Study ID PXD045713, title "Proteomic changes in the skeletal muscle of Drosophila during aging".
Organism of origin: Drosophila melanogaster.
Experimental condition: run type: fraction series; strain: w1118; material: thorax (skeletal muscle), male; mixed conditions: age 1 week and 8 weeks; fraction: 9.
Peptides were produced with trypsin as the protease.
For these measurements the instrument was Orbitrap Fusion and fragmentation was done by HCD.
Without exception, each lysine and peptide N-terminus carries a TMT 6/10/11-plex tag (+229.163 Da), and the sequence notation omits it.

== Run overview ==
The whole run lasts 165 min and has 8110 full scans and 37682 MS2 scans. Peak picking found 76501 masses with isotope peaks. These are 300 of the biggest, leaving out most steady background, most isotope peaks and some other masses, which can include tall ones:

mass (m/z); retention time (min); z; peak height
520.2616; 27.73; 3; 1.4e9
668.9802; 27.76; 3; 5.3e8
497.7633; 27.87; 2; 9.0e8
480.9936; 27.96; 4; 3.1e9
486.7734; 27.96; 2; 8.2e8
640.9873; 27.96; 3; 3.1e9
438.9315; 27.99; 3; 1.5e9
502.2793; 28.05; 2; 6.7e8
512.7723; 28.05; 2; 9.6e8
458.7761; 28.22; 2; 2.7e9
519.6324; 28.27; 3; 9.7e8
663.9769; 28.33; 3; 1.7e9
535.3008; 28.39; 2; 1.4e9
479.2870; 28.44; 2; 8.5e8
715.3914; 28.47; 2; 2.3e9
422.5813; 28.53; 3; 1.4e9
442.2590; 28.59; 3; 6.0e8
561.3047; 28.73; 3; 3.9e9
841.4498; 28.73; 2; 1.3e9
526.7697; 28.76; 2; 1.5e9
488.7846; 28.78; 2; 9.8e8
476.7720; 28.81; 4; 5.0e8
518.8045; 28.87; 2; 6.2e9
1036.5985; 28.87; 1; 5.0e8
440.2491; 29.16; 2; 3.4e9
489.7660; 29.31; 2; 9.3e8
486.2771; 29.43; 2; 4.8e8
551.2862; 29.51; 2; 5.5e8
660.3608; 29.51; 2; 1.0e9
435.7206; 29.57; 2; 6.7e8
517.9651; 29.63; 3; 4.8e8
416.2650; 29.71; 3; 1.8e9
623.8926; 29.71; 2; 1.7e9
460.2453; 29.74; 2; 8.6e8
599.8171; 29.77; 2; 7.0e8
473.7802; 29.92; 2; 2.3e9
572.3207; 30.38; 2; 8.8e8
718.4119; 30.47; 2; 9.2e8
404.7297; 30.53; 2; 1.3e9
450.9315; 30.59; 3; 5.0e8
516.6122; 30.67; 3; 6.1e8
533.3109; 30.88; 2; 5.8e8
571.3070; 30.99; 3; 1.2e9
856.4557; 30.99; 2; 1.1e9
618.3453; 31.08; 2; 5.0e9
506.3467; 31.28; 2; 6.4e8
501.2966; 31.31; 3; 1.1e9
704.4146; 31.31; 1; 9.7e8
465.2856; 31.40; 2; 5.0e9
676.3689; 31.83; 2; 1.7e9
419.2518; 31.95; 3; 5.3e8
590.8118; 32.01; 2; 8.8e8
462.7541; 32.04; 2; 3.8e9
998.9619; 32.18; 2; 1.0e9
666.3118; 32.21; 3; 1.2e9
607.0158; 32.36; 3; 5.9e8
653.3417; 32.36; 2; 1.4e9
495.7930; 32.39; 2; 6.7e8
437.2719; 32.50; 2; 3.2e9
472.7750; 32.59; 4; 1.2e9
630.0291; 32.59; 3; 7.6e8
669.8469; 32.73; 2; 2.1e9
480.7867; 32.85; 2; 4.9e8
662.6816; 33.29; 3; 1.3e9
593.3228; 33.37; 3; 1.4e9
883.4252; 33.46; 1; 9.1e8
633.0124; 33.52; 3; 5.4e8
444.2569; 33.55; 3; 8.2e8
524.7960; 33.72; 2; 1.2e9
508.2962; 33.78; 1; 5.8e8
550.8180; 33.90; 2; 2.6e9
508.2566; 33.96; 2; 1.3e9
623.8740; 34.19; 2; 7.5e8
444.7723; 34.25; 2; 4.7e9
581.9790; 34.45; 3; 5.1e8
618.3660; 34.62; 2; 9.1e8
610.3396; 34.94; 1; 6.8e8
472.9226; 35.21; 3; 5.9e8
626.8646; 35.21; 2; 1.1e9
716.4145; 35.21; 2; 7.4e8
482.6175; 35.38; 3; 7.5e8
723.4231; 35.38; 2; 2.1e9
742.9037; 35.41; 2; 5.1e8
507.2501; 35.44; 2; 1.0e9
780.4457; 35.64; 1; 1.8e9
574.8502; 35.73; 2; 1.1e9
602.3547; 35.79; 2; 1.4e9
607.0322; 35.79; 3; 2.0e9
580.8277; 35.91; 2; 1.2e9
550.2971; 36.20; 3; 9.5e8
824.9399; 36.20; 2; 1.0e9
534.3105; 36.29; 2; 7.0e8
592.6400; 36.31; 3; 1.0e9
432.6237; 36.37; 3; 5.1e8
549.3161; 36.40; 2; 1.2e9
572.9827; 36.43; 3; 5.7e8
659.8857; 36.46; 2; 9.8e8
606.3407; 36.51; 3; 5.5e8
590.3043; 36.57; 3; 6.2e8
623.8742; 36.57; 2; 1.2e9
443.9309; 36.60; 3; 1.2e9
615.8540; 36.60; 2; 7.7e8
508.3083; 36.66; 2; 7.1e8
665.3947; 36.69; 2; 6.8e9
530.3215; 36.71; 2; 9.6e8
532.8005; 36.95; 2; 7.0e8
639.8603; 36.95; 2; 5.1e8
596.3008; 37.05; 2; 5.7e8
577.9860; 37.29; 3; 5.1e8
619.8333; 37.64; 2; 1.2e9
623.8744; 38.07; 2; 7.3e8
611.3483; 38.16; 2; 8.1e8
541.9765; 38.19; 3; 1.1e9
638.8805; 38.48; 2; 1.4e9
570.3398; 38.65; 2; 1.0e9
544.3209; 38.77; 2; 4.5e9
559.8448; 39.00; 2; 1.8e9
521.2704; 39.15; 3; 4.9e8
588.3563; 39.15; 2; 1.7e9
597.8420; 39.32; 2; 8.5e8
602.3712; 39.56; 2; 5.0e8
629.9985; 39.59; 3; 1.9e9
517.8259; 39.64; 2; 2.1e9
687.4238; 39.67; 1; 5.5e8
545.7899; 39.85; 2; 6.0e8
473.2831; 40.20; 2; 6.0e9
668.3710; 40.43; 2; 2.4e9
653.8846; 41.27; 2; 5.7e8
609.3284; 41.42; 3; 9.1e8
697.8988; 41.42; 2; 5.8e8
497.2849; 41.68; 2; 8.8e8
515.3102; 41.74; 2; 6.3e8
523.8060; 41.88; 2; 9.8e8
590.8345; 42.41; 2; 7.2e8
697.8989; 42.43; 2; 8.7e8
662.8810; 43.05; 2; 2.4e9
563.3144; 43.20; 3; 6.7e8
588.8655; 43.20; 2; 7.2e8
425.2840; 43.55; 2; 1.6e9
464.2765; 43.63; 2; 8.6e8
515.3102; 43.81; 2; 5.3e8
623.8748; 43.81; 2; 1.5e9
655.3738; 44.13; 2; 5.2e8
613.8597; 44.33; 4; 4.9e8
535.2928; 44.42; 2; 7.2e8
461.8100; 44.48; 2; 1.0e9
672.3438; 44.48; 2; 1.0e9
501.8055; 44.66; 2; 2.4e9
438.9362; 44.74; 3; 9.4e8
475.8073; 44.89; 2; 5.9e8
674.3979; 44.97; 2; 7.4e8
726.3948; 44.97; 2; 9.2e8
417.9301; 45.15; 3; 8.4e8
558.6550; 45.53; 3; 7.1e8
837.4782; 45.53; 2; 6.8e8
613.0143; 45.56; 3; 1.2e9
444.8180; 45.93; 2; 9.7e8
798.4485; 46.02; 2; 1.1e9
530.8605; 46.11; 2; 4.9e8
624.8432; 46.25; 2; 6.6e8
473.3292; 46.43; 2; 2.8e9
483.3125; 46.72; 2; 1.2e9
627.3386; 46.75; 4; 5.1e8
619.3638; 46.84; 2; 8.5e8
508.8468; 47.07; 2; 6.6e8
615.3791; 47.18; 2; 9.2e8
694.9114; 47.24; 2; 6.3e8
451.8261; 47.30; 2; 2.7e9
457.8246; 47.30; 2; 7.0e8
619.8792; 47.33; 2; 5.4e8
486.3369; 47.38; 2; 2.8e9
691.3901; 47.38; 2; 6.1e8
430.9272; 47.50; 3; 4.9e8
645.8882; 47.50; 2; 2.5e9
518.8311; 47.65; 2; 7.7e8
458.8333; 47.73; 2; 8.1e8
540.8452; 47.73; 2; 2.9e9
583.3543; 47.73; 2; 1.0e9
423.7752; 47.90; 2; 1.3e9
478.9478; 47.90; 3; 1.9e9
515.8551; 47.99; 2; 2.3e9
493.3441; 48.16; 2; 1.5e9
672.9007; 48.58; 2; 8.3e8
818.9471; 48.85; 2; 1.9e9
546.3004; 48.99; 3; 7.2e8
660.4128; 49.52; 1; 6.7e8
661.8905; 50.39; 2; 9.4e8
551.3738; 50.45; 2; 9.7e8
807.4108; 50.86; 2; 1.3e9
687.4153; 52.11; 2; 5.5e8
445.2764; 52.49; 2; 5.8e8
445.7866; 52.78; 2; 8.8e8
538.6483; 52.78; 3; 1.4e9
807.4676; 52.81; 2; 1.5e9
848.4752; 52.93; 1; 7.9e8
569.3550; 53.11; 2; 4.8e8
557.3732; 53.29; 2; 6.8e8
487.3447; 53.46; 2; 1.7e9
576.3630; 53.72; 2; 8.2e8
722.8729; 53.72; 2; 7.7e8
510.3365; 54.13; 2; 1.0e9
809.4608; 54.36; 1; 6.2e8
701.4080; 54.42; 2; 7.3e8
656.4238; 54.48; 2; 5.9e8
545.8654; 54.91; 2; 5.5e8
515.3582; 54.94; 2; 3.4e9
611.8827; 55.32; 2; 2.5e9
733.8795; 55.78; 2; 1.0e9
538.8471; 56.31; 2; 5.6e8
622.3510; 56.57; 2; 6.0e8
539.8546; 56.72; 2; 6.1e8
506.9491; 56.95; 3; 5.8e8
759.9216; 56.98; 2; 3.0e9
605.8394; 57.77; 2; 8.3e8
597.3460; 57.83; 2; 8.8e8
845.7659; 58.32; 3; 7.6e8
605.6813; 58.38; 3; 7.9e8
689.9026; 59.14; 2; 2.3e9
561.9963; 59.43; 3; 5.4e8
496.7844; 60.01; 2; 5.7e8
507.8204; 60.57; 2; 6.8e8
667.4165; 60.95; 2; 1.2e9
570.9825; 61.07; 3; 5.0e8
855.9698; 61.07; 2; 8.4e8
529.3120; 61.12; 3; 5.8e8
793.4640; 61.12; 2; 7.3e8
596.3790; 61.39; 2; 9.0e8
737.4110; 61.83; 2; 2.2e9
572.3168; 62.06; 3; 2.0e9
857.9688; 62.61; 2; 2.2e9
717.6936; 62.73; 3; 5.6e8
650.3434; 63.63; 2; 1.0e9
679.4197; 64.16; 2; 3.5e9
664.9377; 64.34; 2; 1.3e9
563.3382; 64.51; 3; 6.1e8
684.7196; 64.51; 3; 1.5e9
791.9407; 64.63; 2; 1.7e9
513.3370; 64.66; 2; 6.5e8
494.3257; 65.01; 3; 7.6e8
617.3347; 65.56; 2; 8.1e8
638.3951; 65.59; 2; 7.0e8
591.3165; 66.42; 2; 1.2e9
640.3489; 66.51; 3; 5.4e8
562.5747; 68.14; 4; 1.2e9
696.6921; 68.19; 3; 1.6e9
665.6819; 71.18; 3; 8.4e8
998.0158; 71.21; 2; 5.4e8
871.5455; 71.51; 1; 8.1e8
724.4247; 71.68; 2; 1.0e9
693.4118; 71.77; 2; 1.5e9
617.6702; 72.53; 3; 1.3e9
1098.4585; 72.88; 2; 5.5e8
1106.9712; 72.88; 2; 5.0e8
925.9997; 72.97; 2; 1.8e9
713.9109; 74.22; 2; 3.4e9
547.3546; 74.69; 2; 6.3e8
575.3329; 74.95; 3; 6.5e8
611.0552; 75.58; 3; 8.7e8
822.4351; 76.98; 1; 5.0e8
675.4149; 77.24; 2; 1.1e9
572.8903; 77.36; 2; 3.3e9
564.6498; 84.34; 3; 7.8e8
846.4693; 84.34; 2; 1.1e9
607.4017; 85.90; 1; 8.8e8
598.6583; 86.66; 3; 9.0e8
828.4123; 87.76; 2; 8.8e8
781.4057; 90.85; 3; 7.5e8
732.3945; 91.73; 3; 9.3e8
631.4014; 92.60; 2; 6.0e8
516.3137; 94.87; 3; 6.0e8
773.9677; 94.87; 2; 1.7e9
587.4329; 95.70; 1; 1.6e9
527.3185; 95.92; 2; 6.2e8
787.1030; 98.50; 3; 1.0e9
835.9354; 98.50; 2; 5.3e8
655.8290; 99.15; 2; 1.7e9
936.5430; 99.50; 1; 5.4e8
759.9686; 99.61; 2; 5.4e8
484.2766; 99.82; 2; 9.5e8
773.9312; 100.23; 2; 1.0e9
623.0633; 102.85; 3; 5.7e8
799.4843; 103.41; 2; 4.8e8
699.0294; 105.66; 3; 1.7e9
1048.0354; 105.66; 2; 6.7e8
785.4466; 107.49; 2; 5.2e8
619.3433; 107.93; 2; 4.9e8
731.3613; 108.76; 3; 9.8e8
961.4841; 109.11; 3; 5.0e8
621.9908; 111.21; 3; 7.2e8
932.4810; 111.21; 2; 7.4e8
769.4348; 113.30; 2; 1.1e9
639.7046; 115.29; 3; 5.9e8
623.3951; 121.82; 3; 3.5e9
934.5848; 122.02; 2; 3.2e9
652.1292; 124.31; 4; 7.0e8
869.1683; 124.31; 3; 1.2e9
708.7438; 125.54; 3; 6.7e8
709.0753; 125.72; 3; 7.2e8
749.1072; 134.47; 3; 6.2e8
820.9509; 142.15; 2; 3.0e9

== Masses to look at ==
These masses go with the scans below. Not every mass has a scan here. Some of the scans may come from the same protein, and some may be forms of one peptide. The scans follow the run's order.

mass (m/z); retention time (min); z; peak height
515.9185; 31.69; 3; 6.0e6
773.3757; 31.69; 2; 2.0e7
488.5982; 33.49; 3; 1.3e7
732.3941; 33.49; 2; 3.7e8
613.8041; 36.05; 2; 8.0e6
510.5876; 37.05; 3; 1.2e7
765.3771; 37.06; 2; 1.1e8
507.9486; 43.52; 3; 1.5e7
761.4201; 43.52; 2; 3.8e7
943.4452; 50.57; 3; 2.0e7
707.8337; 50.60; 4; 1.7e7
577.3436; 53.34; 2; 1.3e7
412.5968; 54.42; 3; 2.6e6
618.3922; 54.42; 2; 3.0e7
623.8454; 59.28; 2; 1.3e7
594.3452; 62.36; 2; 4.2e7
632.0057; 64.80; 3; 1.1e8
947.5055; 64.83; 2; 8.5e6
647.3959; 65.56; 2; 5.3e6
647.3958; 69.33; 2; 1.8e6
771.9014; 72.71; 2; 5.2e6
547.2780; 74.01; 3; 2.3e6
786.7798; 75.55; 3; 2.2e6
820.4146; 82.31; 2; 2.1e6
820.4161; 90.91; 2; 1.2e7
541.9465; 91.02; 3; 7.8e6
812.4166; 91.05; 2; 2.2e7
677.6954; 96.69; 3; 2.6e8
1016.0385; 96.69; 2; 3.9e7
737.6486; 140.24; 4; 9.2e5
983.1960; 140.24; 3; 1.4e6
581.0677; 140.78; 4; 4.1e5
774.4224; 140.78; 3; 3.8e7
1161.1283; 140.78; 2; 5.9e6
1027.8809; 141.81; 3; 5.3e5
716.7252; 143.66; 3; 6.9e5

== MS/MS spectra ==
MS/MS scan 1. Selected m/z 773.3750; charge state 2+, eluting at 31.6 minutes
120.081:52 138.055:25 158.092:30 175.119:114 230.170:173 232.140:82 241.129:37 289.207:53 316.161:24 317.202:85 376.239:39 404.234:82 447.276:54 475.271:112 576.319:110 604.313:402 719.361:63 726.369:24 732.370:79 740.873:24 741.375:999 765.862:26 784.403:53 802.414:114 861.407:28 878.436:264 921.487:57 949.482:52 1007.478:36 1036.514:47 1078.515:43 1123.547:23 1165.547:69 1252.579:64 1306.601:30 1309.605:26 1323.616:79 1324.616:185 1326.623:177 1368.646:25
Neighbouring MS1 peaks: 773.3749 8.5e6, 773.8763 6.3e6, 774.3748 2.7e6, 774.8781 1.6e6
Peptide: SSAEPTFSSTM(+15.99)R [almost certain, 99%]
From: Short stop, isoform H (shot, A1Z9J3)
Peak labels:
741.375	precursor-CH4SO++
604.313	b4
878.436	y8-CH4SO
230.170	cleaved tag
802.414	b6
175.119	y1
475.271	b3
576.319	a4
317.202	b1
404.234	b2
1165.547	y11-CH4SO
921.487	a7
447.276	a3
289.207	a1
784.403	b6-H2O
949.482	b7
120.081	imm(F)
1036.514	b8
1078.515	y10-CH4SO
376.239	a2
1007.478	y9-CH4SO
158.092	y1-NH3
1123.547	b9

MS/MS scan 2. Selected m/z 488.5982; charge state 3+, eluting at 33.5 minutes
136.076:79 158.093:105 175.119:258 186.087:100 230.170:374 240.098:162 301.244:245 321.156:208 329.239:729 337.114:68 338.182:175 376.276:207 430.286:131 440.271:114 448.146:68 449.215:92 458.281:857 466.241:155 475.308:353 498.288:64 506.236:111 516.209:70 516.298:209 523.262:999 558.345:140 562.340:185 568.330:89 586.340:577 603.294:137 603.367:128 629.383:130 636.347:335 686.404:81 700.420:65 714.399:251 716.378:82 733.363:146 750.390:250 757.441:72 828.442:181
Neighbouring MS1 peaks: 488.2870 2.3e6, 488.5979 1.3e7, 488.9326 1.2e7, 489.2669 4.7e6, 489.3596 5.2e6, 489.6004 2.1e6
Peptide: VEQQNLGQYR [almost certain, 99%]
From: Terribly reduced optic lobes, isoform BD (trol, A0ACD4DAU3)
Peak labels:
523.262	y4
458.281	b2
329.239	b1
586.340	b3
230.170	cleaved tag
636.347	y5
175.119	y1
714.399	b4
750.390	y6
301.244	a1
321.156	y2-NH3
828.442	b5
338.182	y2
466.241	y3
733.363	y6-NH3
558.345	a3
430.286	a2
440.271	b2-H2O
506.236	y4-NH3
158.093	y1-NH3
186.087	internal GQ
449.215	y3-NH3
568.330	b3-H2O
686.404	a4
136.076	imm(Y)

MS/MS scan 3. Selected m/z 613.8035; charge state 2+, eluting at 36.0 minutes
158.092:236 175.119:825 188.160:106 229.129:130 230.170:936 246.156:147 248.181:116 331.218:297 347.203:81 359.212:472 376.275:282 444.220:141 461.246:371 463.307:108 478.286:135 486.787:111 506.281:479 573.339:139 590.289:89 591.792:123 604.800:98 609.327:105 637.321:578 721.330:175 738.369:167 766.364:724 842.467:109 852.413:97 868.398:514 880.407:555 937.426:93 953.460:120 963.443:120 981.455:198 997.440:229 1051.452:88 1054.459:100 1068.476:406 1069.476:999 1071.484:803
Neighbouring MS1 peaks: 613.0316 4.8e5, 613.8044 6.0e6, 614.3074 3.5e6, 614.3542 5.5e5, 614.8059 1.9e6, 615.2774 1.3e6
Peptide: EFMENTAR [almost certain, 99%]
From: Short stop, isoform H (shot, A1Z9J3)
Peak labels:
230.170	cleaved tag
175.119	y1
766.364	b4
637.321	b3
880.407	b5
868.398	y7
506.281	b2
359.212	b1
461.246	y4
331.218	a1
158.092	y1-NH3
981.455	b6
721.330	y6
738.369	a4
246.156	y2
444.220	y4-NH3
478.286	a2
229.129	y2-NH3
963.443	b6-H2O
953.460	a6
609.327	a3
604.800	precursor-H2O++
852.413	a5
590.289	y5
347.203	y3

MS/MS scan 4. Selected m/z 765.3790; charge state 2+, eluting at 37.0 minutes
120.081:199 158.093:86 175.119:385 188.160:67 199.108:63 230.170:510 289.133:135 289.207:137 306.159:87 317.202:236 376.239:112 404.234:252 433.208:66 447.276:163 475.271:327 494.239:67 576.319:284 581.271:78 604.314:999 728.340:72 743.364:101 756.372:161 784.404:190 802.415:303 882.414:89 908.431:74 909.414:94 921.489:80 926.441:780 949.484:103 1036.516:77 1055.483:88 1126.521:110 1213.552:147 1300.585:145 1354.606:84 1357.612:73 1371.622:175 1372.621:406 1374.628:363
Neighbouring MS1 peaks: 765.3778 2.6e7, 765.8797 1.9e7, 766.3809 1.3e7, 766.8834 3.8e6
Relative to scan 1, the neutral mass is about 15.99 Da lighter. Shared peaks include scan 1's b1, b2, b3, b4, b6, b7, b8 and y1.
Peptide: SSAEPTFSSTMR [almost certain, 99%]
From: Short stop, isoform H (shot, A1Z9J3)
Peak labels:
604.314	b4
926.441	y8
230.170	cleaved tag
175.119	y1
475.271	b3
802.415	b6
576.319	a4
404.234	b2
317.202	b1
120.081	imm(F)
784.404	b6-H2O
447.276	a3
756.372	precursor-H2O++
1213.552	y11
289.207	a1
289.133	y2-NH3
376.239	a2
1126.521	y10
949.484	b7
909.414	y8-NH3
1055.483	y9
306.159	y2
158.093	y1-NH3
921.489	a7
581.271	y5
1036.516	b8
908.431	y8-H2O
728.340	y6
494.239	y4
433.208	internal PTFS
199.108	internal PT

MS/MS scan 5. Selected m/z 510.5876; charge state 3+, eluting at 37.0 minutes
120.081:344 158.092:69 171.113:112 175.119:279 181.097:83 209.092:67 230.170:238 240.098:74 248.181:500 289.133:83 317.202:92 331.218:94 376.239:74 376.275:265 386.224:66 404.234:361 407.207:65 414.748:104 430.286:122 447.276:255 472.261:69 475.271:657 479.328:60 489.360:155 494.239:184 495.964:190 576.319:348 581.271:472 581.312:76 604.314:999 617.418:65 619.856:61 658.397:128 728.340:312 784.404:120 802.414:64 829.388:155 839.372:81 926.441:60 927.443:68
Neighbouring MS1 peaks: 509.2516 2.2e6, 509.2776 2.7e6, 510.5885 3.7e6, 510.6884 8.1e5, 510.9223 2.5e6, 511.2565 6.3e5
The same neutral mass as scan 4, in a different charge state and at about the same time. The peaks in common include scan 4's b3, b4, b6, y1, y4, y5, y6 and y8.
Peptide: SSAEPTFSSTMR [almost certain, 99%]
From: Short stop, isoform H (shot, A1Z9J3)
Peak labels:
604.314	b4
475.271	b3
581.271	y5
404.234	b2
576.319	a4
120.081	imm(F)
728.340	y6
175.119	y1
447.276	a3
230.170	cleaved tag
494.239	y4
829.388	y7
784.404	b6-H2O
317.202	b1
289.133	y2-NH3
376.239	a2
158.092	y1-NH3
927.443	y8 isotope
386.224	b2-H2O
407.207	y3
802.414	b6
926.441	y8

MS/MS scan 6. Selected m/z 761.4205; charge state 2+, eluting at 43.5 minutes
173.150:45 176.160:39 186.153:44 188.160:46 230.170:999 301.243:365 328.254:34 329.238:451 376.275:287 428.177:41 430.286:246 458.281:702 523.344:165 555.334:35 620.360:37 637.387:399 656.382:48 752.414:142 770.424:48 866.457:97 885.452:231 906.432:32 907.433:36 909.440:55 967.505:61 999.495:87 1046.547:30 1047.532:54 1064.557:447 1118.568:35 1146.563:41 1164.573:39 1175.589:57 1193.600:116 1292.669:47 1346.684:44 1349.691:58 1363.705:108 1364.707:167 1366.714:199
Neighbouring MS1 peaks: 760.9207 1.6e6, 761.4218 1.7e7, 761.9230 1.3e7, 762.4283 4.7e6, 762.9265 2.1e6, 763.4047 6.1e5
Peptide: VEPTNDNFK [almost certain, 99%]
From: Terribly reduced optic lobes, isoform BD (trol, A0ACD4DAU3)
Peak labels:
230.170	cleaved tag
458.281	b2
329.238	b1
1064.557	y7
637.387	y3
301.243	a1
376.275	y1
430.286	a2
885.452	b6
523.344	y2
752.414	y4
1193.600	y8
866.457	y5
999.495	b7
967.505	y6
1175.589	y8-H2O
1047.532	y7-NH3
656.382	b4
770.424	b5
1146.563	b8
428.177	internal PTND
620.360	y3-NH3
555.334	b3
1118.568	a8
1046.547	y7-H2O

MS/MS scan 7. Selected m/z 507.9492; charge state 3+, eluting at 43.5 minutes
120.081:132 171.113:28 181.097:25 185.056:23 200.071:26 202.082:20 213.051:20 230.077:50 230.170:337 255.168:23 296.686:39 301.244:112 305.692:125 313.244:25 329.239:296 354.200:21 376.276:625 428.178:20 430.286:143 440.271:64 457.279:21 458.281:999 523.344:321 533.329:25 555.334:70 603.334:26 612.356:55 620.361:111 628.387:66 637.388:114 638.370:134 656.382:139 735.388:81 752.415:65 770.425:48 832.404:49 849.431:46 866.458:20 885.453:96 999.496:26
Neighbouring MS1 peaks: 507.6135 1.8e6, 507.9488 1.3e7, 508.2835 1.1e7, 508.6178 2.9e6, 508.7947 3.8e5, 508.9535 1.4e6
Same neutral mass as scan 6, in a different charge state and at about the same time. The peaks in common include that scan's b5, b6, b7, y1, y2, y3, y4 and y5.
Peptide: VEPTNDNFK [almost certain, 99%]
From: Terribly reduced optic lobes, isoform BD (trol, A0ACD4DAU3)
Peak labels:
458.281	b2
376.276	y1
230.170	cleaved tag
523.344	y2
329.239	b1
430.286	a2
656.382	b4
638.370	b4-H2O
120.081	imm(F)
637.388	y3
301.244	a1
620.361	y3-NH3
885.453	b6
735.388	y4-NH3
555.334	b3
628.387	a4
752.415	y4
440.271	b2-H2O
230.077	internal ND
770.425	b5
849.431	y5-NH3
999.496	b7
428.178	internal PTND
866.458	y5
202.082	internal ND-CO

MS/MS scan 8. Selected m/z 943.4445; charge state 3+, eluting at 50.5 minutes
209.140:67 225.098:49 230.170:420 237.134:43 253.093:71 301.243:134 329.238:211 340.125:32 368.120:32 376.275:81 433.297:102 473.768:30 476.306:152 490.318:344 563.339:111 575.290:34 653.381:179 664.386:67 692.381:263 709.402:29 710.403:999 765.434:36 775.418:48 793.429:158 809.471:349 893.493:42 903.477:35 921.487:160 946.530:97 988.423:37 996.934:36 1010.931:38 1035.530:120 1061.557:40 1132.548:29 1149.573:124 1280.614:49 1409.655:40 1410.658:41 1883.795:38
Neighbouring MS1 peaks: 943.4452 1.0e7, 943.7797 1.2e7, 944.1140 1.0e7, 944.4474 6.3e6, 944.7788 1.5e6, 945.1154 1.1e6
Peptide: VFSETQNNMEENDDHVGYGGK [almost certain, 99%]
From: Calpain-A (CalpA, Q11002)
Peak labels:
710.403	y5
230.170	cleaved tag
809.471	y6
490.318	y3
692.381	b4
329.238	b1
653.381	y4
921.487	b6
793.429	b5
476.306	b2
301.243	a1
1149.573	b8
1035.530	b7
563.339	b3
433.297	y2
946.530	y7
376.275	y1
253.093	internal DH
209.140	internal HV-CO
664.386	a4
225.098	internal DH-CO
1280.614	b9
775.418	b5-H2O
237.134	internal HV
893.493	a6
1410.658	b10 isotope
1409.655	b10
1061.557	y8
765.434	a5
903.477	b6-H2O
368.120	internal DDH
473.768	y7++
1132.548	b8-NH3

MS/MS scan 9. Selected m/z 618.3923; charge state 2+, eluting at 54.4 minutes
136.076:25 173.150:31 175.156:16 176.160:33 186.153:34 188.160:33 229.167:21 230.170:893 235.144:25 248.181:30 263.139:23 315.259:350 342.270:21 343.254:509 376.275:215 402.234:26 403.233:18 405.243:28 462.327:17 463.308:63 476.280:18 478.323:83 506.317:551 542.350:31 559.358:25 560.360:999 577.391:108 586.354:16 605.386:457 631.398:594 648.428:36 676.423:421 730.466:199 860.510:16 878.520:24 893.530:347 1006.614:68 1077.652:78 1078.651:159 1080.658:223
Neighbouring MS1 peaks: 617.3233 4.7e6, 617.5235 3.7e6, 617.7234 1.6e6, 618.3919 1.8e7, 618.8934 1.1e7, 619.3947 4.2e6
Peptide: IYVAPSK [almost certain, 99%]
From: Probable cytochrome P450 4ac2 (Cyp4ac2, Q9VMS8)
Peak labels:
560.360	y3
230.170	cleaved tag
631.398	y4
506.317	b2
343.254	b1
605.386	b3
676.423	b4
315.259	a1
893.530	y6
376.275	y1
730.466	y5
577.391	a3
478.323	a2
463.308	y2
648.428	a4
542.350	y3-H2O
136.076	imm(Y)
235.144	internal YV-CO
263.139	internal YV
860.510	b6

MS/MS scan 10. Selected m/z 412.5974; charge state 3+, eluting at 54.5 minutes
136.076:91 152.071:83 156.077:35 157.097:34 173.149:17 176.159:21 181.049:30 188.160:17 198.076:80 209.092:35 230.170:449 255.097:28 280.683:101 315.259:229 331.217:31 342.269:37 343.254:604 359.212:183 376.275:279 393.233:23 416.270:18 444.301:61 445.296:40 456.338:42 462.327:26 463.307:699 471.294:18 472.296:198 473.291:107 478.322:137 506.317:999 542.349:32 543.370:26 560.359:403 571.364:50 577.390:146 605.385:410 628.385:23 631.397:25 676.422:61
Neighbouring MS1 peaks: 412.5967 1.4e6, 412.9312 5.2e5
Same neutral mass as scan 9, at another charge and at about the same time. Recurring here: that scan's b1, b2, b3, b4, y1, y2, y3 and y4.
Peptide: IYVAPSK [almost certain, 99%]
From: Probable cytochrome P450 4ac2 (Cyp4ac2, Q9VMS8)
Peak labels:
506.317	b2
463.307	y2
343.254	b1
230.170	cleaved tag
605.385	b3
560.359	y3
376.275	y1
315.259	a1
577.390	a3
478.322	a2
280.683	y3++
136.076	imm(Y)
676.422	b4
445.296	y2-H2O
542.349	y3-H2O
631.397	y4

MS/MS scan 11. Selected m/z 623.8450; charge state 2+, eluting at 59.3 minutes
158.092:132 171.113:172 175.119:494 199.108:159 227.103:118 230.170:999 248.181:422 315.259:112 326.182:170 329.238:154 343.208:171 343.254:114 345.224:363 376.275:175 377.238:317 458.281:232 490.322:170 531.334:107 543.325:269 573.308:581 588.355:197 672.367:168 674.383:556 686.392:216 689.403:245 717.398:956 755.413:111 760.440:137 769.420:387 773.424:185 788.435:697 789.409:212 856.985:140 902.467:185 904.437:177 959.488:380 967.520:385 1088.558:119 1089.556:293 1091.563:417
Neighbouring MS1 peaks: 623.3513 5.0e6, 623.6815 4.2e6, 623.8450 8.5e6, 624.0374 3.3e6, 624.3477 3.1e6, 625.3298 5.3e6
Peptide: LDDLSEGIR [almost certain, 99%]
From: Probable cytochrome P450 4ac2 (Cyp4ac2, Q9VMS8)
Peak labels:
230.170	cleaved tag
573.308	b3
674.383	y6
175.119	y1
959.488	b7
345.224	y3
458.281	b2
686.392	b4
789.409	y7
902.467	b6
773.424	b5
904.437	y8
158.092	y1-NH3
343.254	b1
315.259	a1
755.413	b5-H2O
Likely interfering peptide: VTTGEAIPTPETVPAR/3 at m/z 623.35, with y3 343.208, b3 531.334, y5 543.325, b4 588.355, y6 672.367, b5 717.398, y7 769.420, b6 788.435, y9 967.520

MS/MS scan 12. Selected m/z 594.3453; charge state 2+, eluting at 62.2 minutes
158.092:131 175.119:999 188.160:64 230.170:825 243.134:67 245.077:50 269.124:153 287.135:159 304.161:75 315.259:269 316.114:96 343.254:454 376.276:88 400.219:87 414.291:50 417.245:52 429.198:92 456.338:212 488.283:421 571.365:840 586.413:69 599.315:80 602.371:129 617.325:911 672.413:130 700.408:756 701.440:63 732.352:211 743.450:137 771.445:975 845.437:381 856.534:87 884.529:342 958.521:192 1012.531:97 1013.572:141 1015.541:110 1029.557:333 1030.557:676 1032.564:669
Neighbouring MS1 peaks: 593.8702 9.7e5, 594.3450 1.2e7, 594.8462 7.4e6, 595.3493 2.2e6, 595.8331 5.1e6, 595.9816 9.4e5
Peptide: LLDEALER [about even, 45%]; or LLDEAIER [about even, 45%]; or LIDEALER [less likely, 10%]
From: Phosphoribosylformylglycinamidine synthase (Pfas, P35421)
Peak labels, assuming the first:
175.119	y1
771.445	b5
617.325	y5
571.365	b3
230.170	cleaved tag
700.408	b4
343.254	b1
488.283	y4
845.437	y7
884.529	b6
315.259	a1
456.338	b2
732.352	y6
287.135	y2-NH3
1013.572	b7
743.450	a5
158.092	y1-NH3
672.413	a4
316.114	internal DEA
429.198	internal LDEA
400.219	y3-NH3
856.534	a6
599.315	y5-H2O
304.161	y2
243.134	internal LE
417.245	y3
245.077	internal DE

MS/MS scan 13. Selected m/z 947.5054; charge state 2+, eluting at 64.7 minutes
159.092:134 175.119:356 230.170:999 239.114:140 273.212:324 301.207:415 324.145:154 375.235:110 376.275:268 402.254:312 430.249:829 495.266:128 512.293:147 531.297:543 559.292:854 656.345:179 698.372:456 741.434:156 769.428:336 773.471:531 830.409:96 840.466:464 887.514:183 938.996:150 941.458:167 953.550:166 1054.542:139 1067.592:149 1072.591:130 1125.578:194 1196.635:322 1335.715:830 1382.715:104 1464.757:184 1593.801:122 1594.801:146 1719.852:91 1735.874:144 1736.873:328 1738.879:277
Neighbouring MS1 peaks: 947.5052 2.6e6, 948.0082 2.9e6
Peptide: AEEPLALNEWHTVR [almost certain, 99%]
From: Terribly reduced optic lobes, isoform BD (trol, A0ACD4DAU3)
Peak labels:
230.170	cleaved tag
559.292	b3
1335.715	y11
430.249	b2
531.297	a3
840.466	b6
698.372	y5
301.207	b1
175.119	y1
769.428	b5
273.212	a1
1196.635	b9
402.254	a2
1125.578	y9
1464.757	y12
656.345	b4
941.458	y7
953.550	b7
741.434	a5
324.145	internal WH
938.996	precursor-NH3++
1067.592	b8
512.293	y4
1594.801	y13 isotope
239.114	internal HT
1054.542	y8
159.092	imm(W)
495.266	y4-NH3
1593.801	y13
375.235	y3
1382.715	b10

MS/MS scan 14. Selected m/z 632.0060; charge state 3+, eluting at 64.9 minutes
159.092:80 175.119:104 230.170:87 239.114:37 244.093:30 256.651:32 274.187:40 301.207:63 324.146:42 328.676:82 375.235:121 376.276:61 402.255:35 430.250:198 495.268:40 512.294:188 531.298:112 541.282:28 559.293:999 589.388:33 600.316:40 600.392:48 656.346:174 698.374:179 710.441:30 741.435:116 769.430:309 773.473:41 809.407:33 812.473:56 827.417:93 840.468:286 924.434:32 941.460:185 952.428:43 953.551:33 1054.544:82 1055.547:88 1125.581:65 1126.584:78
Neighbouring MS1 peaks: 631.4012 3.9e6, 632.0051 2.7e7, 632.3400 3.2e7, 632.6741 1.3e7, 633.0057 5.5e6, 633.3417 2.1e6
Same neutral mass as scan 13, in a different charge state and at about the same time. Shared peaks include scan 13's b7, y1, y3, y4, y5, y7, y8 and y9.
Peptide: AEEPLALNEWHTVR [almost certain, 99%]
From: Terribly reduced optic lobes, isoform BD (trol, A0ACD4DAU3)
Peak labels:
559.293	b3
769.430	b5
840.468	b6
430.250	b2
512.294	y4
941.460	y7
698.374	y5
656.346	b4
375.235	y3
741.435	a5
531.298	a3
175.119	y1
827.417	y6
1055.547	y8 isotope
230.170	cleaved tag
1054.544	y8
159.092	imm(W)
1126.584	y9 isotope
1125.581	y9
301.207	b1
812.473	a6
324.146	internal WH
274.187	y2
495.268	y4-NH3
239.114	internal HT
402.255	a2
809.407	y6-H2O
953.551	b7
256.651	y4++
924.434	y7-NH3
244.093	internal NE
541.282	b3-H2O

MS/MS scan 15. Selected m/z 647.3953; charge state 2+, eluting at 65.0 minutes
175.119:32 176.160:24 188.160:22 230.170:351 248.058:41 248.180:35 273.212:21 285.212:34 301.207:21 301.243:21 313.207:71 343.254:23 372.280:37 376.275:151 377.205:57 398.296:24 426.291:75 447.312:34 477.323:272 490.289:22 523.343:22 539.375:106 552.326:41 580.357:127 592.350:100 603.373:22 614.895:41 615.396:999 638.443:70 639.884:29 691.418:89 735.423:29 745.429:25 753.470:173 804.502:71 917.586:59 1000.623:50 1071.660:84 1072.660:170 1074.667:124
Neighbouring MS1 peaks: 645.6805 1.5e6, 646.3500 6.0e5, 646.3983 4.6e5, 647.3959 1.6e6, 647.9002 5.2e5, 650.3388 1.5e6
Peptide: M(+15.99)LLVDTK [almost certain, 99%]
From: Glutamate synthase [NADH] (Glts, M9NFH8)
Peak labels:
615.396	precursor-CH4SO++
230.170	cleaved tag
477.323	y2
753.470	b5-CH4SO
376.275	y1
539.375	b3-CH4SO
592.350	y3
691.418	y4
426.291	b2-CH4SO
804.502	y5
638.443	b4-CH4SO
917.586	y6
377.205	b1
490.289	b2
603.373	b3

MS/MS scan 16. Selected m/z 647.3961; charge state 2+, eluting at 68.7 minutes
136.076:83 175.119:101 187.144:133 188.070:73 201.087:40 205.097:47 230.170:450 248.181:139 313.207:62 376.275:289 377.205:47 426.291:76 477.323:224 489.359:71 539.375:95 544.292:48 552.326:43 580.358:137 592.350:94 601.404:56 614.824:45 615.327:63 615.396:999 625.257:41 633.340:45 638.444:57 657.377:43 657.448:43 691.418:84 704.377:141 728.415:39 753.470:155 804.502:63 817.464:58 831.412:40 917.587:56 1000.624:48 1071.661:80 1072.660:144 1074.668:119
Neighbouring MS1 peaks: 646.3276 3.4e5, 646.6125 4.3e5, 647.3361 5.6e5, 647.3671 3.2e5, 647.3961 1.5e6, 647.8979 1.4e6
Same precursor as scan 15, but 4 min later. Recurring here: that scan's b1, y1, y2, y3, y4, y5 and y6.
Peptide: M(+15.99)LLVDTK [almost certain, 99%]
From: Glutamate synthase [NADH] (Glts, M9NFH8)
Peak labels:
615.396	precursor-CH4SO++
230.170	cleaved tag
376.275	y1
477.323	y2
753.470	b5-CH4SO
539.375	b3-CH4SO
592.350	y3
691.418	y4
426.291	b2-CH4SO
804.502	y5
817.464	b5
638.444	b4-CH4SO
917.587	y6
377.205	b1

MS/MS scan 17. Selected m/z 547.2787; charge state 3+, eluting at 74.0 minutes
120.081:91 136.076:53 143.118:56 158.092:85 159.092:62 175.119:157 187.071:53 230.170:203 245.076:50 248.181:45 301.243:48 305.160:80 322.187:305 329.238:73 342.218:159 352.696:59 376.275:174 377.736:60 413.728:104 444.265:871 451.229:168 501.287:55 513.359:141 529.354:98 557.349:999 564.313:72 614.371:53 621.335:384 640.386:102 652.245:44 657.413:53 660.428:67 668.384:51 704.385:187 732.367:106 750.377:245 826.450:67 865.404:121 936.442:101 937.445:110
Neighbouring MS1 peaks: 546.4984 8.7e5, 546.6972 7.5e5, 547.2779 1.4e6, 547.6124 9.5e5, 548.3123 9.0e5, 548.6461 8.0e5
Peptide: VDLM(+15.99)ADEGIEFR [almost certain, 99%]
From: Glutamate synthase [NADH] (Glts, M9NFH8)
Peak labels:
557.349	b3
444.265	b2
621.335	y5
322.187	y2
750.377	y6
230.170	cleaved tag
704.385	b4
451.229	y3
175.119	y1
865.404	y7
937.445	y8 isotope
732.367	y6-H2O
640.386	b4-CH4SO
936.442	y8
529.354	a3
120.081	imm(F)
158.092	y1-NH3
305.160	y2-NH3
329.238	b1
564.313	y4
826.450	b6-CH4SO
187.071	internal AD
245.076	internal DE
301.243	a1

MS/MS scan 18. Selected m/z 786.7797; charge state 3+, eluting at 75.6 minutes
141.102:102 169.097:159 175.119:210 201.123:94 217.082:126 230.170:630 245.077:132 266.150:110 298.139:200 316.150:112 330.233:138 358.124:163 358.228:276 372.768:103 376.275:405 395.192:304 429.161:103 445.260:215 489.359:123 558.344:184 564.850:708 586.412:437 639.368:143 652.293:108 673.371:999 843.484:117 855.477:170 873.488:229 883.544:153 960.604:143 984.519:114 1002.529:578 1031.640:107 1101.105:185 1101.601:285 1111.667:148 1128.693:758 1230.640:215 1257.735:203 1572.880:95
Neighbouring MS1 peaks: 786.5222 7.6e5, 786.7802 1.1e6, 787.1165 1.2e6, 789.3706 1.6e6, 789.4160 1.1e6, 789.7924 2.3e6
Peptide: QSIDISEVEPASEIVKR [almost certain, 99%]
From: Glutamate synthase [NADH] (Glts, M9NFH8)
Peak labels:
673.371	b4
1128.693	y8
564.850	y8++
230.170	cleaved tag
1002.529	b7
1101.601	b8
358.228	b1
873.488	b6
445.260	b2
1230.640	b9
175.119	y1
1257.735	y9
298.139	internal EPA
558.344	b3
855.477	b6-H2O
169.097	internal PA
1111.667	y8-NH3
960.604	y6
330.233	a1
217.082	internal SE
843.484	y13++
984.519	b7-H2O
316.150	internal SID
1031.640	y7
372.768	y4++
141.102	internal PA-CO
1572.880	y12
201.123	internal SI

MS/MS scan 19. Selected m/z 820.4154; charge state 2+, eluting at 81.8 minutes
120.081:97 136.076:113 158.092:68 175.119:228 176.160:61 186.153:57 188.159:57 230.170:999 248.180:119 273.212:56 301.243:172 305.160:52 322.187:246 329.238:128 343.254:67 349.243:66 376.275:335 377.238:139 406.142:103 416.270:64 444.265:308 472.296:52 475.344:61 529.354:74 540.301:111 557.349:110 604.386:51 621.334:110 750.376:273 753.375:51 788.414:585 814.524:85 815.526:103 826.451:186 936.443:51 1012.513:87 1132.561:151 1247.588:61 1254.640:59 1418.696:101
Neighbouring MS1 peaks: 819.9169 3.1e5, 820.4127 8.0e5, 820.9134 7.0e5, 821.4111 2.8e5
The same neutral mass as scan 17, in a different charge state, but 8 min later. Recurring here: that scan's b1, b2, b3, y1, y2, y5, y6 and y8.
Peptide: VDLM(+15.99)ADEGIEFR [almost certain, 99%]
From: Glutamate synthase [NADH] (Glts, M9NFH8)
Peak labels:
230.170	cleaved tag
788.414	precursor-CH4SO++
444.265	b2
750.376	y6
322.187	y2
175.119	y1
826.451	b6-CH4SO
301.243	a1
1132.561	y10-CH4SO
329.238	b1
621.334	y5
557.349	b3
120.081	imm(F)
1012.513	b8-CH4SO
529.354	a3
158.092	y1-NH3
416.270	a2
1247.588	y11-CH4SO
1254.640	b10-CH4SO
305.160	y2-NH3
936.443	y8

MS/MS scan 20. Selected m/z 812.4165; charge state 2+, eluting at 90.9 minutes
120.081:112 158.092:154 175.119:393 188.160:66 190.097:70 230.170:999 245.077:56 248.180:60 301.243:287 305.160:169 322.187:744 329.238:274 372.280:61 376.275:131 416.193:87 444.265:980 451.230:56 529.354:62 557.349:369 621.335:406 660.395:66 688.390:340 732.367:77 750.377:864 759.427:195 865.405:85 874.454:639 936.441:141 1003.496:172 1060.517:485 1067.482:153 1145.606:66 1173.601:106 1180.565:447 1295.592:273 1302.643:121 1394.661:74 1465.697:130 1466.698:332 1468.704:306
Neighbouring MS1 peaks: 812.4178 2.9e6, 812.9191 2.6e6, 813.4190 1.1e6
Compared with scan 17, this peptide measures about 16.00 Da lighter. Shared peaks include scan 17's b3, y1, y2, y3, y5, y6, y7 and y8. Moved by the same mass: that scan's b4 to 688.390.
Peptide: VDLMADEGIEFR [almost certain, 99%]
From: Glutamate synthase [NADH] (Glts, M9NFH8)
Peak labels:
230.170	cleaved tag
444.265	b2
750.377	y6
322.187	y2
874.454	b6
1060.517	b8
1180.565	y10
621.335	y5
175.119	y1
557.349	b3
688.390	b4
301.243	a1
329.238	b1
1295.592	y11
759.427	b5
1003.496	b7
305.160	y2-NH3
158.092	y1-NH3
1067.482	y9
936.441	y8
1302.643	b10
120.081	imm(F)
1173.601	b9
865.405	y7
732.367	y6-H2O
1145.606	a9
660.395	a4
529.354	a3
451.230	y3
245.077	internal DE

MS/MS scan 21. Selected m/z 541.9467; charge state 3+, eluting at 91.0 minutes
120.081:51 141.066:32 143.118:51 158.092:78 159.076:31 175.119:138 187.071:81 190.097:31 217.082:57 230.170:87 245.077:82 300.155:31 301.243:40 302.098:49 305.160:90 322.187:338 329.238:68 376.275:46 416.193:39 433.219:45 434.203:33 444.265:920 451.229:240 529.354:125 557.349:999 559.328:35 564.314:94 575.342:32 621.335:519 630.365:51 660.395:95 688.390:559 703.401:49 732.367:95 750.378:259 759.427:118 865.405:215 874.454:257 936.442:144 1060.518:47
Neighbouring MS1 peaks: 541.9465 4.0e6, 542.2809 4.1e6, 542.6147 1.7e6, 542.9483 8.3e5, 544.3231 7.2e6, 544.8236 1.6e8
Same neutral mass as scan 20, at another charge and at about the same time. The peaks in common include that scan's b8, y1, y2, y3, y5, y6, y7 and y8.
Peptide: VDLMADEGIEFR [almost certain, 99%]
From: Glutamate synthase [NADH] (Glts, M9NFH8)
Peak labels:
557.349	b3
444.265	b2
688.390	b4
621.335	y5
322.187	y2
750.378	y6
874.454	b6
451.229	y3
865.405	y7
936.442	y8
175.119	y1
529.354	a3
759.427	b5
732.367	y6-H2O
660.395	a4
564.314	y4
305.160	y2-NH3
230.170	cleaved tag
245.077	internal DE
187.071	internal AD
158.092	y1-NH3
329.238	b1
217.082	internal DE-CO
120.081	imm(F)
302.098	internal DEG
1060.518	b8
433.219	y3-H2O
301.243	a1
434.203	y3-NH3
159.076	internal AD-CO
300.155	internal EGI

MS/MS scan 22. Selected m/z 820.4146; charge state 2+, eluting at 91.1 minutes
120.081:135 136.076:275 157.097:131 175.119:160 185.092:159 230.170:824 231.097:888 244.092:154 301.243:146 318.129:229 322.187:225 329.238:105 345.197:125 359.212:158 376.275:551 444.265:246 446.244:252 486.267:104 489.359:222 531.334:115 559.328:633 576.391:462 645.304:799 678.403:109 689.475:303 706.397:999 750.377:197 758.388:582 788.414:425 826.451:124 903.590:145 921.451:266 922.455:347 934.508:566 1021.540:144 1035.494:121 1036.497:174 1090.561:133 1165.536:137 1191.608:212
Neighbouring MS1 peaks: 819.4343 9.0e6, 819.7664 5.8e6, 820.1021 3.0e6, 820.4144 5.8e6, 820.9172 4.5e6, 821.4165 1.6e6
The same neutral mass as scan 17, in a different charge state, but 17 min later. Recurring here: that scan's b1, b2, y1, y2 and y6.
Peptide: VDLM(+15.99)ADEGIEFR [highly likely, 90%]
From: Glutamate synthase [NADH] (Glts, M9NFH8)
Peak labels:
230.170	cleaved tag
788.414	precursor-CH4SO++
444.265	b2
322.187	y2
750.377	y6
175.119	y1
301.243	a1
120.081	imm(F)
826.451	b6-CH4SO
329.238	b1
Likely interfering peptide: EGNDLYNEM(+15.99)IEGGVISLK/3 at m/z 819.10, with y1 376.275, y2 489.359, y3 576.391, b4 645.304, y4 689.475, b5 758.388, b6 921.451, b7 1035.494

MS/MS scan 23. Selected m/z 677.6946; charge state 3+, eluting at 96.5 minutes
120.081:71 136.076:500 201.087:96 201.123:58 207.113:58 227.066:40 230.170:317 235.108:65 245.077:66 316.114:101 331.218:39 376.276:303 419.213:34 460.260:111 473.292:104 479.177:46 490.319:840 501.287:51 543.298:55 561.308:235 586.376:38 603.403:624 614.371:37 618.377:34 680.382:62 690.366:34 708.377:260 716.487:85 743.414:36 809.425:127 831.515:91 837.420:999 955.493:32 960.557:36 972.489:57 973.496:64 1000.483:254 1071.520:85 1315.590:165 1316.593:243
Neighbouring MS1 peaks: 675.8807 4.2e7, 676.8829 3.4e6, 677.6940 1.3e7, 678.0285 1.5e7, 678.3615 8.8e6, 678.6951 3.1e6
Peptide: TETFEYAEDIINK [almost certain, 99%]
From: Short stop, isoform H (shot, A1Z9J3)
Peak labels:
837.420	b5
490.319	y2
603.403	y3
136.076	imm(Y)
230.170	cleaved tag
376.276	y1
708.377	b4
1000.483	b6
1316.593	b9 isotope
561.308	b3
1315.590	b9
809.425	a5
460.260	b2
473.292	y2-NH3
316.114	internal AED
201.087	internal AE
831.515	y5
716.487	y4
1071.520	b7
120.081	imm(F)
245.077	internal ED
235.108	internal YA
973.496	a6 isotope
680.382	a4
207.113	internal YA-CO
972.489	a6
543.298	b3-H2O
479.177	internal YAED
227.066	internal ED-H2O
331.218	b1
586.376	y3-NH3
960.557	y6
690.366	b4-H2O

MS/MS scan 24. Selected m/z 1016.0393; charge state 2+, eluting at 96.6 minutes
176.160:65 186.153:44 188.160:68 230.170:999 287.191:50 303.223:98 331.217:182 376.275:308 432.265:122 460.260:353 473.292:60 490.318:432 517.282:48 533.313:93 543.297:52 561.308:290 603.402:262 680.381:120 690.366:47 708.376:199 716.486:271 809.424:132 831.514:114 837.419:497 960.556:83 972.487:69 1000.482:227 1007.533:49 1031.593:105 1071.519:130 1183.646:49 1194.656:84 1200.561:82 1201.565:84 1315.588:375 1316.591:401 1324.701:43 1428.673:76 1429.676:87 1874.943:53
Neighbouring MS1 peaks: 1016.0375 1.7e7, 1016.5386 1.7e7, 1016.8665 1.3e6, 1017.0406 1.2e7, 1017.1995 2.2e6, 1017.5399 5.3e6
The same neutral mass as scan 23, at another charge and at about the same time. The peaks in common include that scan's b7, b9, y1, y2, y3, y4, y5 and y6.
Peptide: TETFEYAEDIINK [almost certain, 99%]
From: Short stop, isoform H (shot, A1Z9J3)
Peak labels:
230.170	cleaved tag
837.419	b5
490.318	y2
1316.591	b9 isotope
1315.588	b9
460.260	b2
376.275	y1
561.308	b3
716.486	y4
603.402	y3
1000.482	b6
708.376	b4
331.217	b1
809.424	a5
1071.519	b7
432.265	a2
680.381	a4
831.514	y5
1031.593	y7
303.223	a1
533.313	a3
1429.676	b10 isotope
1194.656	y8
1201.565	b8 isotope
960.556	y6
1200.561	b8
1428.673	b10
972.487	a6
473.292	y2-NH3
543.297	b3-H2O
1007.533	precursor-NH3++
690.366	b4-H2O

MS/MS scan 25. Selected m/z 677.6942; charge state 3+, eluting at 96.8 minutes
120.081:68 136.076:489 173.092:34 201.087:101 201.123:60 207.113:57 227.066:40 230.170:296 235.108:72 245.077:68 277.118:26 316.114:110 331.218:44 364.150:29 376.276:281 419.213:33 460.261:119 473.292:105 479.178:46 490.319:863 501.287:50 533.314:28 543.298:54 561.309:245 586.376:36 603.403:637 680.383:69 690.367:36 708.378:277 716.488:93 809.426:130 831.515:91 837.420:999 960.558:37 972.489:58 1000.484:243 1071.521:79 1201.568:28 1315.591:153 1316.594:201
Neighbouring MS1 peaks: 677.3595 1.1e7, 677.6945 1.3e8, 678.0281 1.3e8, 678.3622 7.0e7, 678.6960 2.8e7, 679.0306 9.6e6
The same precursor as scan 23 and at about the same time. The peaks in common include that scan's b7, b9, y1, y2, y3, y4, y5 and y6.
Peptide: TETFEYAEDIINK [almost certain, 99%]
From: Short stop, isoform H (shot, A1Z9J3)
Peak labels:
837.420	b5
490.319	y2
603.403	y3
136.076	imm(Y)
230.170	cleaved tag
376.276	y1
708.378	b4
561.309	b3
1000.484	b6
1316.594	b9 isotope
1315.591	b9
809.426	a5
460.261	b2
316.114	internal AED
473.292	y2-NH3
201.087	internal AE
716.488	y4
831.515	y5
1071.521	b7
235.108	internal YA
680.383	a4
120.081	imm(F)
245.077	internal ED
972.489	a6
207.113	internal YA-CO
543.298	b3-H2O
479.178	internal YAED
331.218	b1
227.066	internal ED-H2O
960.558	y6
586.376	y3-NH3
690.367	b4-H2O
173.092	internal AE-CO
364.150	internal EYA
533.314	a3
277.118	internal FE

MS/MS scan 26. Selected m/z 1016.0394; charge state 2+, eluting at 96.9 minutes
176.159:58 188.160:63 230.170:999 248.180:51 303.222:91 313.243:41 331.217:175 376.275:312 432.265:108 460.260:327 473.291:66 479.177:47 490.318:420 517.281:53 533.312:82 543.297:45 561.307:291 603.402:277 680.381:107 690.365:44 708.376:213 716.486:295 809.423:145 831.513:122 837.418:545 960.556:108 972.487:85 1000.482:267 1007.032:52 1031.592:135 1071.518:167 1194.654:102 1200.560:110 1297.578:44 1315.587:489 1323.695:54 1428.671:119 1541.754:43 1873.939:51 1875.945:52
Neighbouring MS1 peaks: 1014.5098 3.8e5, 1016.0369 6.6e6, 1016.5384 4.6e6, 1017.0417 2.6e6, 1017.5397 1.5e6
Same precursor as scan 24 and at about the same time. Recurring here: scan 24's y1, y2, y3, y4, y5, y6, y7 and y8.
Peptide: TETFEYAEDIINK [almost certain, 99%]
From: Short stop, isoform H (shot, A1Z9J3)
Peak labels:
230.170	cleaved tag
837.418	b5
1315.587	b9
490.318	y2
460.260	b2
376.275	y1
716.486	y4
561.307	b3
603.402	y3
1000.482	b6
708.376	b4
331.217	b1
1071.518	b7
809.423	a5
1031.592	y7
831.513	y5
1428.671	b10
1200.560	b8
960.556	y6
432.265	a2
680.381	a4
1194.654	y8
303.222	a1
972.487	a6
533.312	a3
473.291	y2-NH3
1323.695	y9
1007.032	precursor-H2O++
479.177	internal YAED
543.297	b3-H2O
690.365	b4-H2O
1297.578	b9-H2O
1541.754	b11

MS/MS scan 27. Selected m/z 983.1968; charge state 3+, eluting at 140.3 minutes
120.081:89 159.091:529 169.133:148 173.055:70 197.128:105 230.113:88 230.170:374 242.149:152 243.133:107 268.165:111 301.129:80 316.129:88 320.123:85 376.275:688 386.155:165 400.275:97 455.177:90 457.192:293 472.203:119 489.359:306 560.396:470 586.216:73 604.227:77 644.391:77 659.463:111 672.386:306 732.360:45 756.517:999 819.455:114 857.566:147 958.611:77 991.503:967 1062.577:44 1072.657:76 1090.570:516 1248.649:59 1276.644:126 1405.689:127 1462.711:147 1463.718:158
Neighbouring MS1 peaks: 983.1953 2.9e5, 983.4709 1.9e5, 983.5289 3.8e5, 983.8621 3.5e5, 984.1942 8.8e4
Peptide: LGSGQFGDVWEGLWNNTTPVAIK [almost certain, 99%]
From: Tyrosine-protein kinase Src42A (Src42A, Q9V9J3)
Peak labels:
756.517	y5
991.503	b8
376.275	y1
159.091	imm(W)
1090.570	b9
560.396	y3
230.170	cleaved tag
489.359	y2
672.386	b5
1463.718	b12 isotope
169.133	internal PV-CO
857.566	y6
1462.711	b12
1405.689	b11
1276.644	b10
819.455	b6
268.165	internal PVA
659.463	y4
197.128	internal PV
400.275	b2
120.081	imm(F)
316.129	internal WE
320.123	internal FGD
301.129	internal WN
958.611	y7
644.391	a5
1072.657	y8
173.055	internal GD
1248.649	a10
1062.577	a9

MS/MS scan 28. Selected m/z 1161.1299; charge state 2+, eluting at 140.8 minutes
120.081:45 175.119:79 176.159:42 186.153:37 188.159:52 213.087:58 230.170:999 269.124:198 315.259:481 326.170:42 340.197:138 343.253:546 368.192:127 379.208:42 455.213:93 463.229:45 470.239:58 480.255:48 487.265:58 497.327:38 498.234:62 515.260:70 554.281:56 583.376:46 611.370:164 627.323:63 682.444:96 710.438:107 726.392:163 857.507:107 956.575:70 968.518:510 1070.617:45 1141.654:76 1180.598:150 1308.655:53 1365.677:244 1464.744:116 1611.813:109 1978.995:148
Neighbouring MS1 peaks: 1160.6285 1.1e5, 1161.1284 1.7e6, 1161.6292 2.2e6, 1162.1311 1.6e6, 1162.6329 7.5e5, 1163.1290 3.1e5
Peptide: LPGNVFVGGAPDLEVFTGFR [almost certain, 99%]
From: Terribly reduced optic lobes, isoform BD (trol, A0ACD4DAU3)
Peak labels:
230.170	cleaved tag
343.253	b1
968.518	y8
315.259	a1
1365.677	y13
269.124	internal PGN
611.370	b4
726.392	y6
1180.598	y10
1978.995	y19
368.192	internal PGNV
1464.744	y14
1611.813	y15
710.438	b5
857.507	b6
682.444	a5
455.213	internal PDLE
175.119	y1
1141.654	b10
515.260	internal PGNVF
956.575	b7
627.323	y5
213.087	internal PD
554.281	internal PDLEV
1308.655	y12
480.255	y4
583.376	a4
1070.617	b9
463.229	y4-NH3
120.081	imm(F)
326.170	internal PDL
379.208	y3
497.327	b3

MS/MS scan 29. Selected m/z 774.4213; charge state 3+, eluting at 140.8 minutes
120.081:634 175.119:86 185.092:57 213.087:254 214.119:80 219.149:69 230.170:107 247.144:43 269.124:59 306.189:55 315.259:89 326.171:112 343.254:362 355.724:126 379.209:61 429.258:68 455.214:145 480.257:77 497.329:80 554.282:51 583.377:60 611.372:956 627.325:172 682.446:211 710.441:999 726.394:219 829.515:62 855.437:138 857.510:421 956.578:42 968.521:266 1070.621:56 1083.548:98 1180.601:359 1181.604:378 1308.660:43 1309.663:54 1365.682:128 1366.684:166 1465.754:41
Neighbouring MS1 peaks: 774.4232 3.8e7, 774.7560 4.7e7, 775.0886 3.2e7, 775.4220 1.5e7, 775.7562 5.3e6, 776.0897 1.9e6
The same neutral mass as scan 28, at another charge and at about the same time. Recurring here: scan 28's y3, y4, y5, y6, y8, y10, y12 and y13.
Peptide: LPGNVFVGGAPDLEVFTGFR [almost certain, 99%]
From: Terribly reduced optic lobes, isoform BD (trol, A0ACD4DAU3)
Peak labels:
710.441	b5
611.372	b4
120.081	imm(F)
857.510	b6
1181.604	y10 isotope
343.254	b1
1180.601	y10
968.521	y8
213.087	internal PD
726.394	y6
682.446	a5
627.325	y5
1366.684	y13 isotope
455.214	internal PDLE
855.437	y7
1365.682	y13
326.171	internal PDL
230.170	cleaved tag
1083.548	y9
315.259	a1
175.119	y1
497.329	b3
214.119	internal NV
480.257	y4
219.149	internal VF-CO
829.515	a6
379.209	y3
583.377	a4
269.124	internal PGN
185.092	internal PD-CO
1070.621	b9
1309.663	y12 isotope
554.282	internal PDLEV
1308.660	y12
247.144	internal VF
956.578	b7

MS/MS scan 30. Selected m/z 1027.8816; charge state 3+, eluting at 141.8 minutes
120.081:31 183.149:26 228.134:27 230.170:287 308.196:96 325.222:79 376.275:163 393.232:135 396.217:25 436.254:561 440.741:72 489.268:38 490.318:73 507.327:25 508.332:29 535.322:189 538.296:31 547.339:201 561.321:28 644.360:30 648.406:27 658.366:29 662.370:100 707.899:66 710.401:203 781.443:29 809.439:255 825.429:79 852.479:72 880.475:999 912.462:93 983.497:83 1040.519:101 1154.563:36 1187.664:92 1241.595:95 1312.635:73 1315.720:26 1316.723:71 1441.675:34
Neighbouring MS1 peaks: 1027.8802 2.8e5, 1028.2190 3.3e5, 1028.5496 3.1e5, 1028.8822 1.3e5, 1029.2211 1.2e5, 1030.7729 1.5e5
Peptide: YPATFAPPLQVLIEASNGASDYGNK [almost certain, 99%]
From: Phosphoribosylformylglycinamidine synthase (Pfas, P35421)
Peak labels:
880.475	b6
436.254	internal PPLQ
230.170	cleaved tag
809.439	b5
710.401	y4
547.339	y3
535.322	internal PPLQV
376.275	y1
393.232	b1
1040.519	y8
662.370	b4
308.196	internal PPL
1241.595	y10
912.462	y6
1187.664	b9
983.497	y7
825.429	y5
1312.635	y11
490.318	y2
852.479	a6
1154.563	y9
1441.675	y12
120.081	imm(F)
644.360	b4-H2O
781.443	a5
561.321	b3
648.406	internal PPLQVL
228.134	internal QV
1315.720	b10

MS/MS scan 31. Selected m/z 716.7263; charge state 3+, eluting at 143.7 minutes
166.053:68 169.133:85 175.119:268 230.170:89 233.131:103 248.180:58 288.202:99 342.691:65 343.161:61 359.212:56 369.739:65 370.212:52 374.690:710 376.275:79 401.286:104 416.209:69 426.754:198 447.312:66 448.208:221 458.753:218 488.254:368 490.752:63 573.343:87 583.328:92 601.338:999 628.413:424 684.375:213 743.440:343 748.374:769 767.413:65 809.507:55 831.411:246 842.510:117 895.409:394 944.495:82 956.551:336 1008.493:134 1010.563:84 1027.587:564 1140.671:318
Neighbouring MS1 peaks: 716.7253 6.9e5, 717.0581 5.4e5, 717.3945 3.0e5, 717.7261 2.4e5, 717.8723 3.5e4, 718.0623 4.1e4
Peptide: EEIM(+15.99)M(+15.99)ILANVDNILIR [almost certain, 99%]
From: Terribly reduced optic lobes, isoform BD (trol, A0ACD4DAU3)
Peak labels:
601.338	b3
748.374	b4
1027.587	y9
628.413	y5
895.409	b5
488.254	b2
743.440	y6
956.551	y8
1140.671	y10
175.119	y1
831.411	b5-CH4SO
684.375	b4-CH4SO
1008.493	b6
842.510	y7
401.286	y3
288.202	y2
583.328	b3-H2O
230.170	cleaved tag
573.343	a3
1010.563	y9-NH3
944.495	b6-CH4SO
343.161	internal DNI
359.212	b1

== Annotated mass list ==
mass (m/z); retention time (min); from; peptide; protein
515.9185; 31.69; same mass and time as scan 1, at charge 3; SSAEPTFSSTM(+15.99)R; shot
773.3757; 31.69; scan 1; SSAEPTFSSTM(+15.99)R; shot
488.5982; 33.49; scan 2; VEQQNLGQYR; trol
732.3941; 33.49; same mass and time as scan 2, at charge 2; VEQQNLGQYR; trol
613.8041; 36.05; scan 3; EFMENTAR; shot
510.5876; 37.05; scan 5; SSAEPTFSSTMR; shot
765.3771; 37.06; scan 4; SSAEPTFSSTMR; shot
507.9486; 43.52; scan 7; VEPTNDNFK; trol
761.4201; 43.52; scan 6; VEPTNDNFK; trol
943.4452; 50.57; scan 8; VFSETQNNMEENDDHVGYGGK; CalpA
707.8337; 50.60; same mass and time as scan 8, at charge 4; VFSETQNNMEENDDHVGYGGK; CalpA
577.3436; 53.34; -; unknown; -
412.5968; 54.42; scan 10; IYVAPSK; Cyp4ac2
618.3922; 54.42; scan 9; IYVAPSK; Cyp4ac2
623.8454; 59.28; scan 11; LDDLSEGIR; Cyp4ac2
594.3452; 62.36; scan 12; LLDEALER (I or L uncertain); Pfas
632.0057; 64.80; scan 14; AEEPLALNEWHTVR; trol
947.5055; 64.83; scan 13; AEEPLALNEWHTVR; trol
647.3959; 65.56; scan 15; M(+15.99)LLVDTK; Glts
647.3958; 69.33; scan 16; M(+15.99)LLVDTK; Glts
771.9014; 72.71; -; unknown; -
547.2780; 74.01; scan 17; VDLM(+15.99)ADEGIEFR; Glts
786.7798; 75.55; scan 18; QSIDISEVEPASEIVKR; Glts
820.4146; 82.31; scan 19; VDLM(+15.99)ADEGIEFR; Glts
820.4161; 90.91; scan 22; VDLM(+15.99)ADEGIEFR; Glts
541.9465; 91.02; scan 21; VDLMADEGIEFR; Glts
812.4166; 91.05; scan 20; VDLMADEGIEFR; Glts
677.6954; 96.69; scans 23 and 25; TETFEYAEDIINK; shot
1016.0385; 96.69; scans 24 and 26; TETFEYAEDIINK; shot
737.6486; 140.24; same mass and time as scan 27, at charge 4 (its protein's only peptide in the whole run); LGSGQFGDVWEGLWNNTTPVAIK; Src42A (rests on one peptide)
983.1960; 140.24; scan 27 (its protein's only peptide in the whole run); LGSGQFGDVWEGLWNNTTPVAIK; Src42A (rests on one peptide)
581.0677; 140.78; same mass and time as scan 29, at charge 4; LPGNVFVGGAPDLEVFTGFR; trol
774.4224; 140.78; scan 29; LPGNVFVGGAPDLEVFTGFR; trol
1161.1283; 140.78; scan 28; LPGNVFVGGAPDLEVFTGFR; trol
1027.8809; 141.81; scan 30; YPATFAPPLQVLIEASNGASDYGNK; Pfas
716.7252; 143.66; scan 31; EEIM(+15.99)M(+15.99)ILANVDNILIR; trol

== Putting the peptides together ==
- Scans 1, 3, 4, 5, 23, 24, 25 and 26: 3 peptides of Short stop, isoform H (shot, A1Z9J3). These scans cover residues 8133-8145, 8231-8238 and 8777-8788 of its 8805 residues.
- Scans 2, 6, 7, 13, 14, 28, 29 and 31: 5 peptides of Terribly reduced optic lobes, isoform BD (trol, A0ACD4DAU3). These scans cover residues 284-292, 1828-1843, 3339-3348, 3860-3873 and 4420-4439 of its 4489 residues.
- Scans 9, 10 and 11: 2 peptides of Probable cytochrome P450 4ac2 (Cyp4ac2, Q9VMS8). These scans cover residues 48-54 and 205-213 of its 511 residues.
- Scans 12 and 30: 2 peptides of Phosphoribosylformylglycinamidine synthase (Pfas, P35421). These scans cover residues 376-400 and 668-675 of its 1354 residues.
- Scans 15, 16, 17, 18, 19, 20, 21 and 22: 3 peptides of Glutamate synthase [NADH] (Glts, M9NFH8). These scans cover residues 475-481, 937-953 and 1824-1835 of its 2115 residues.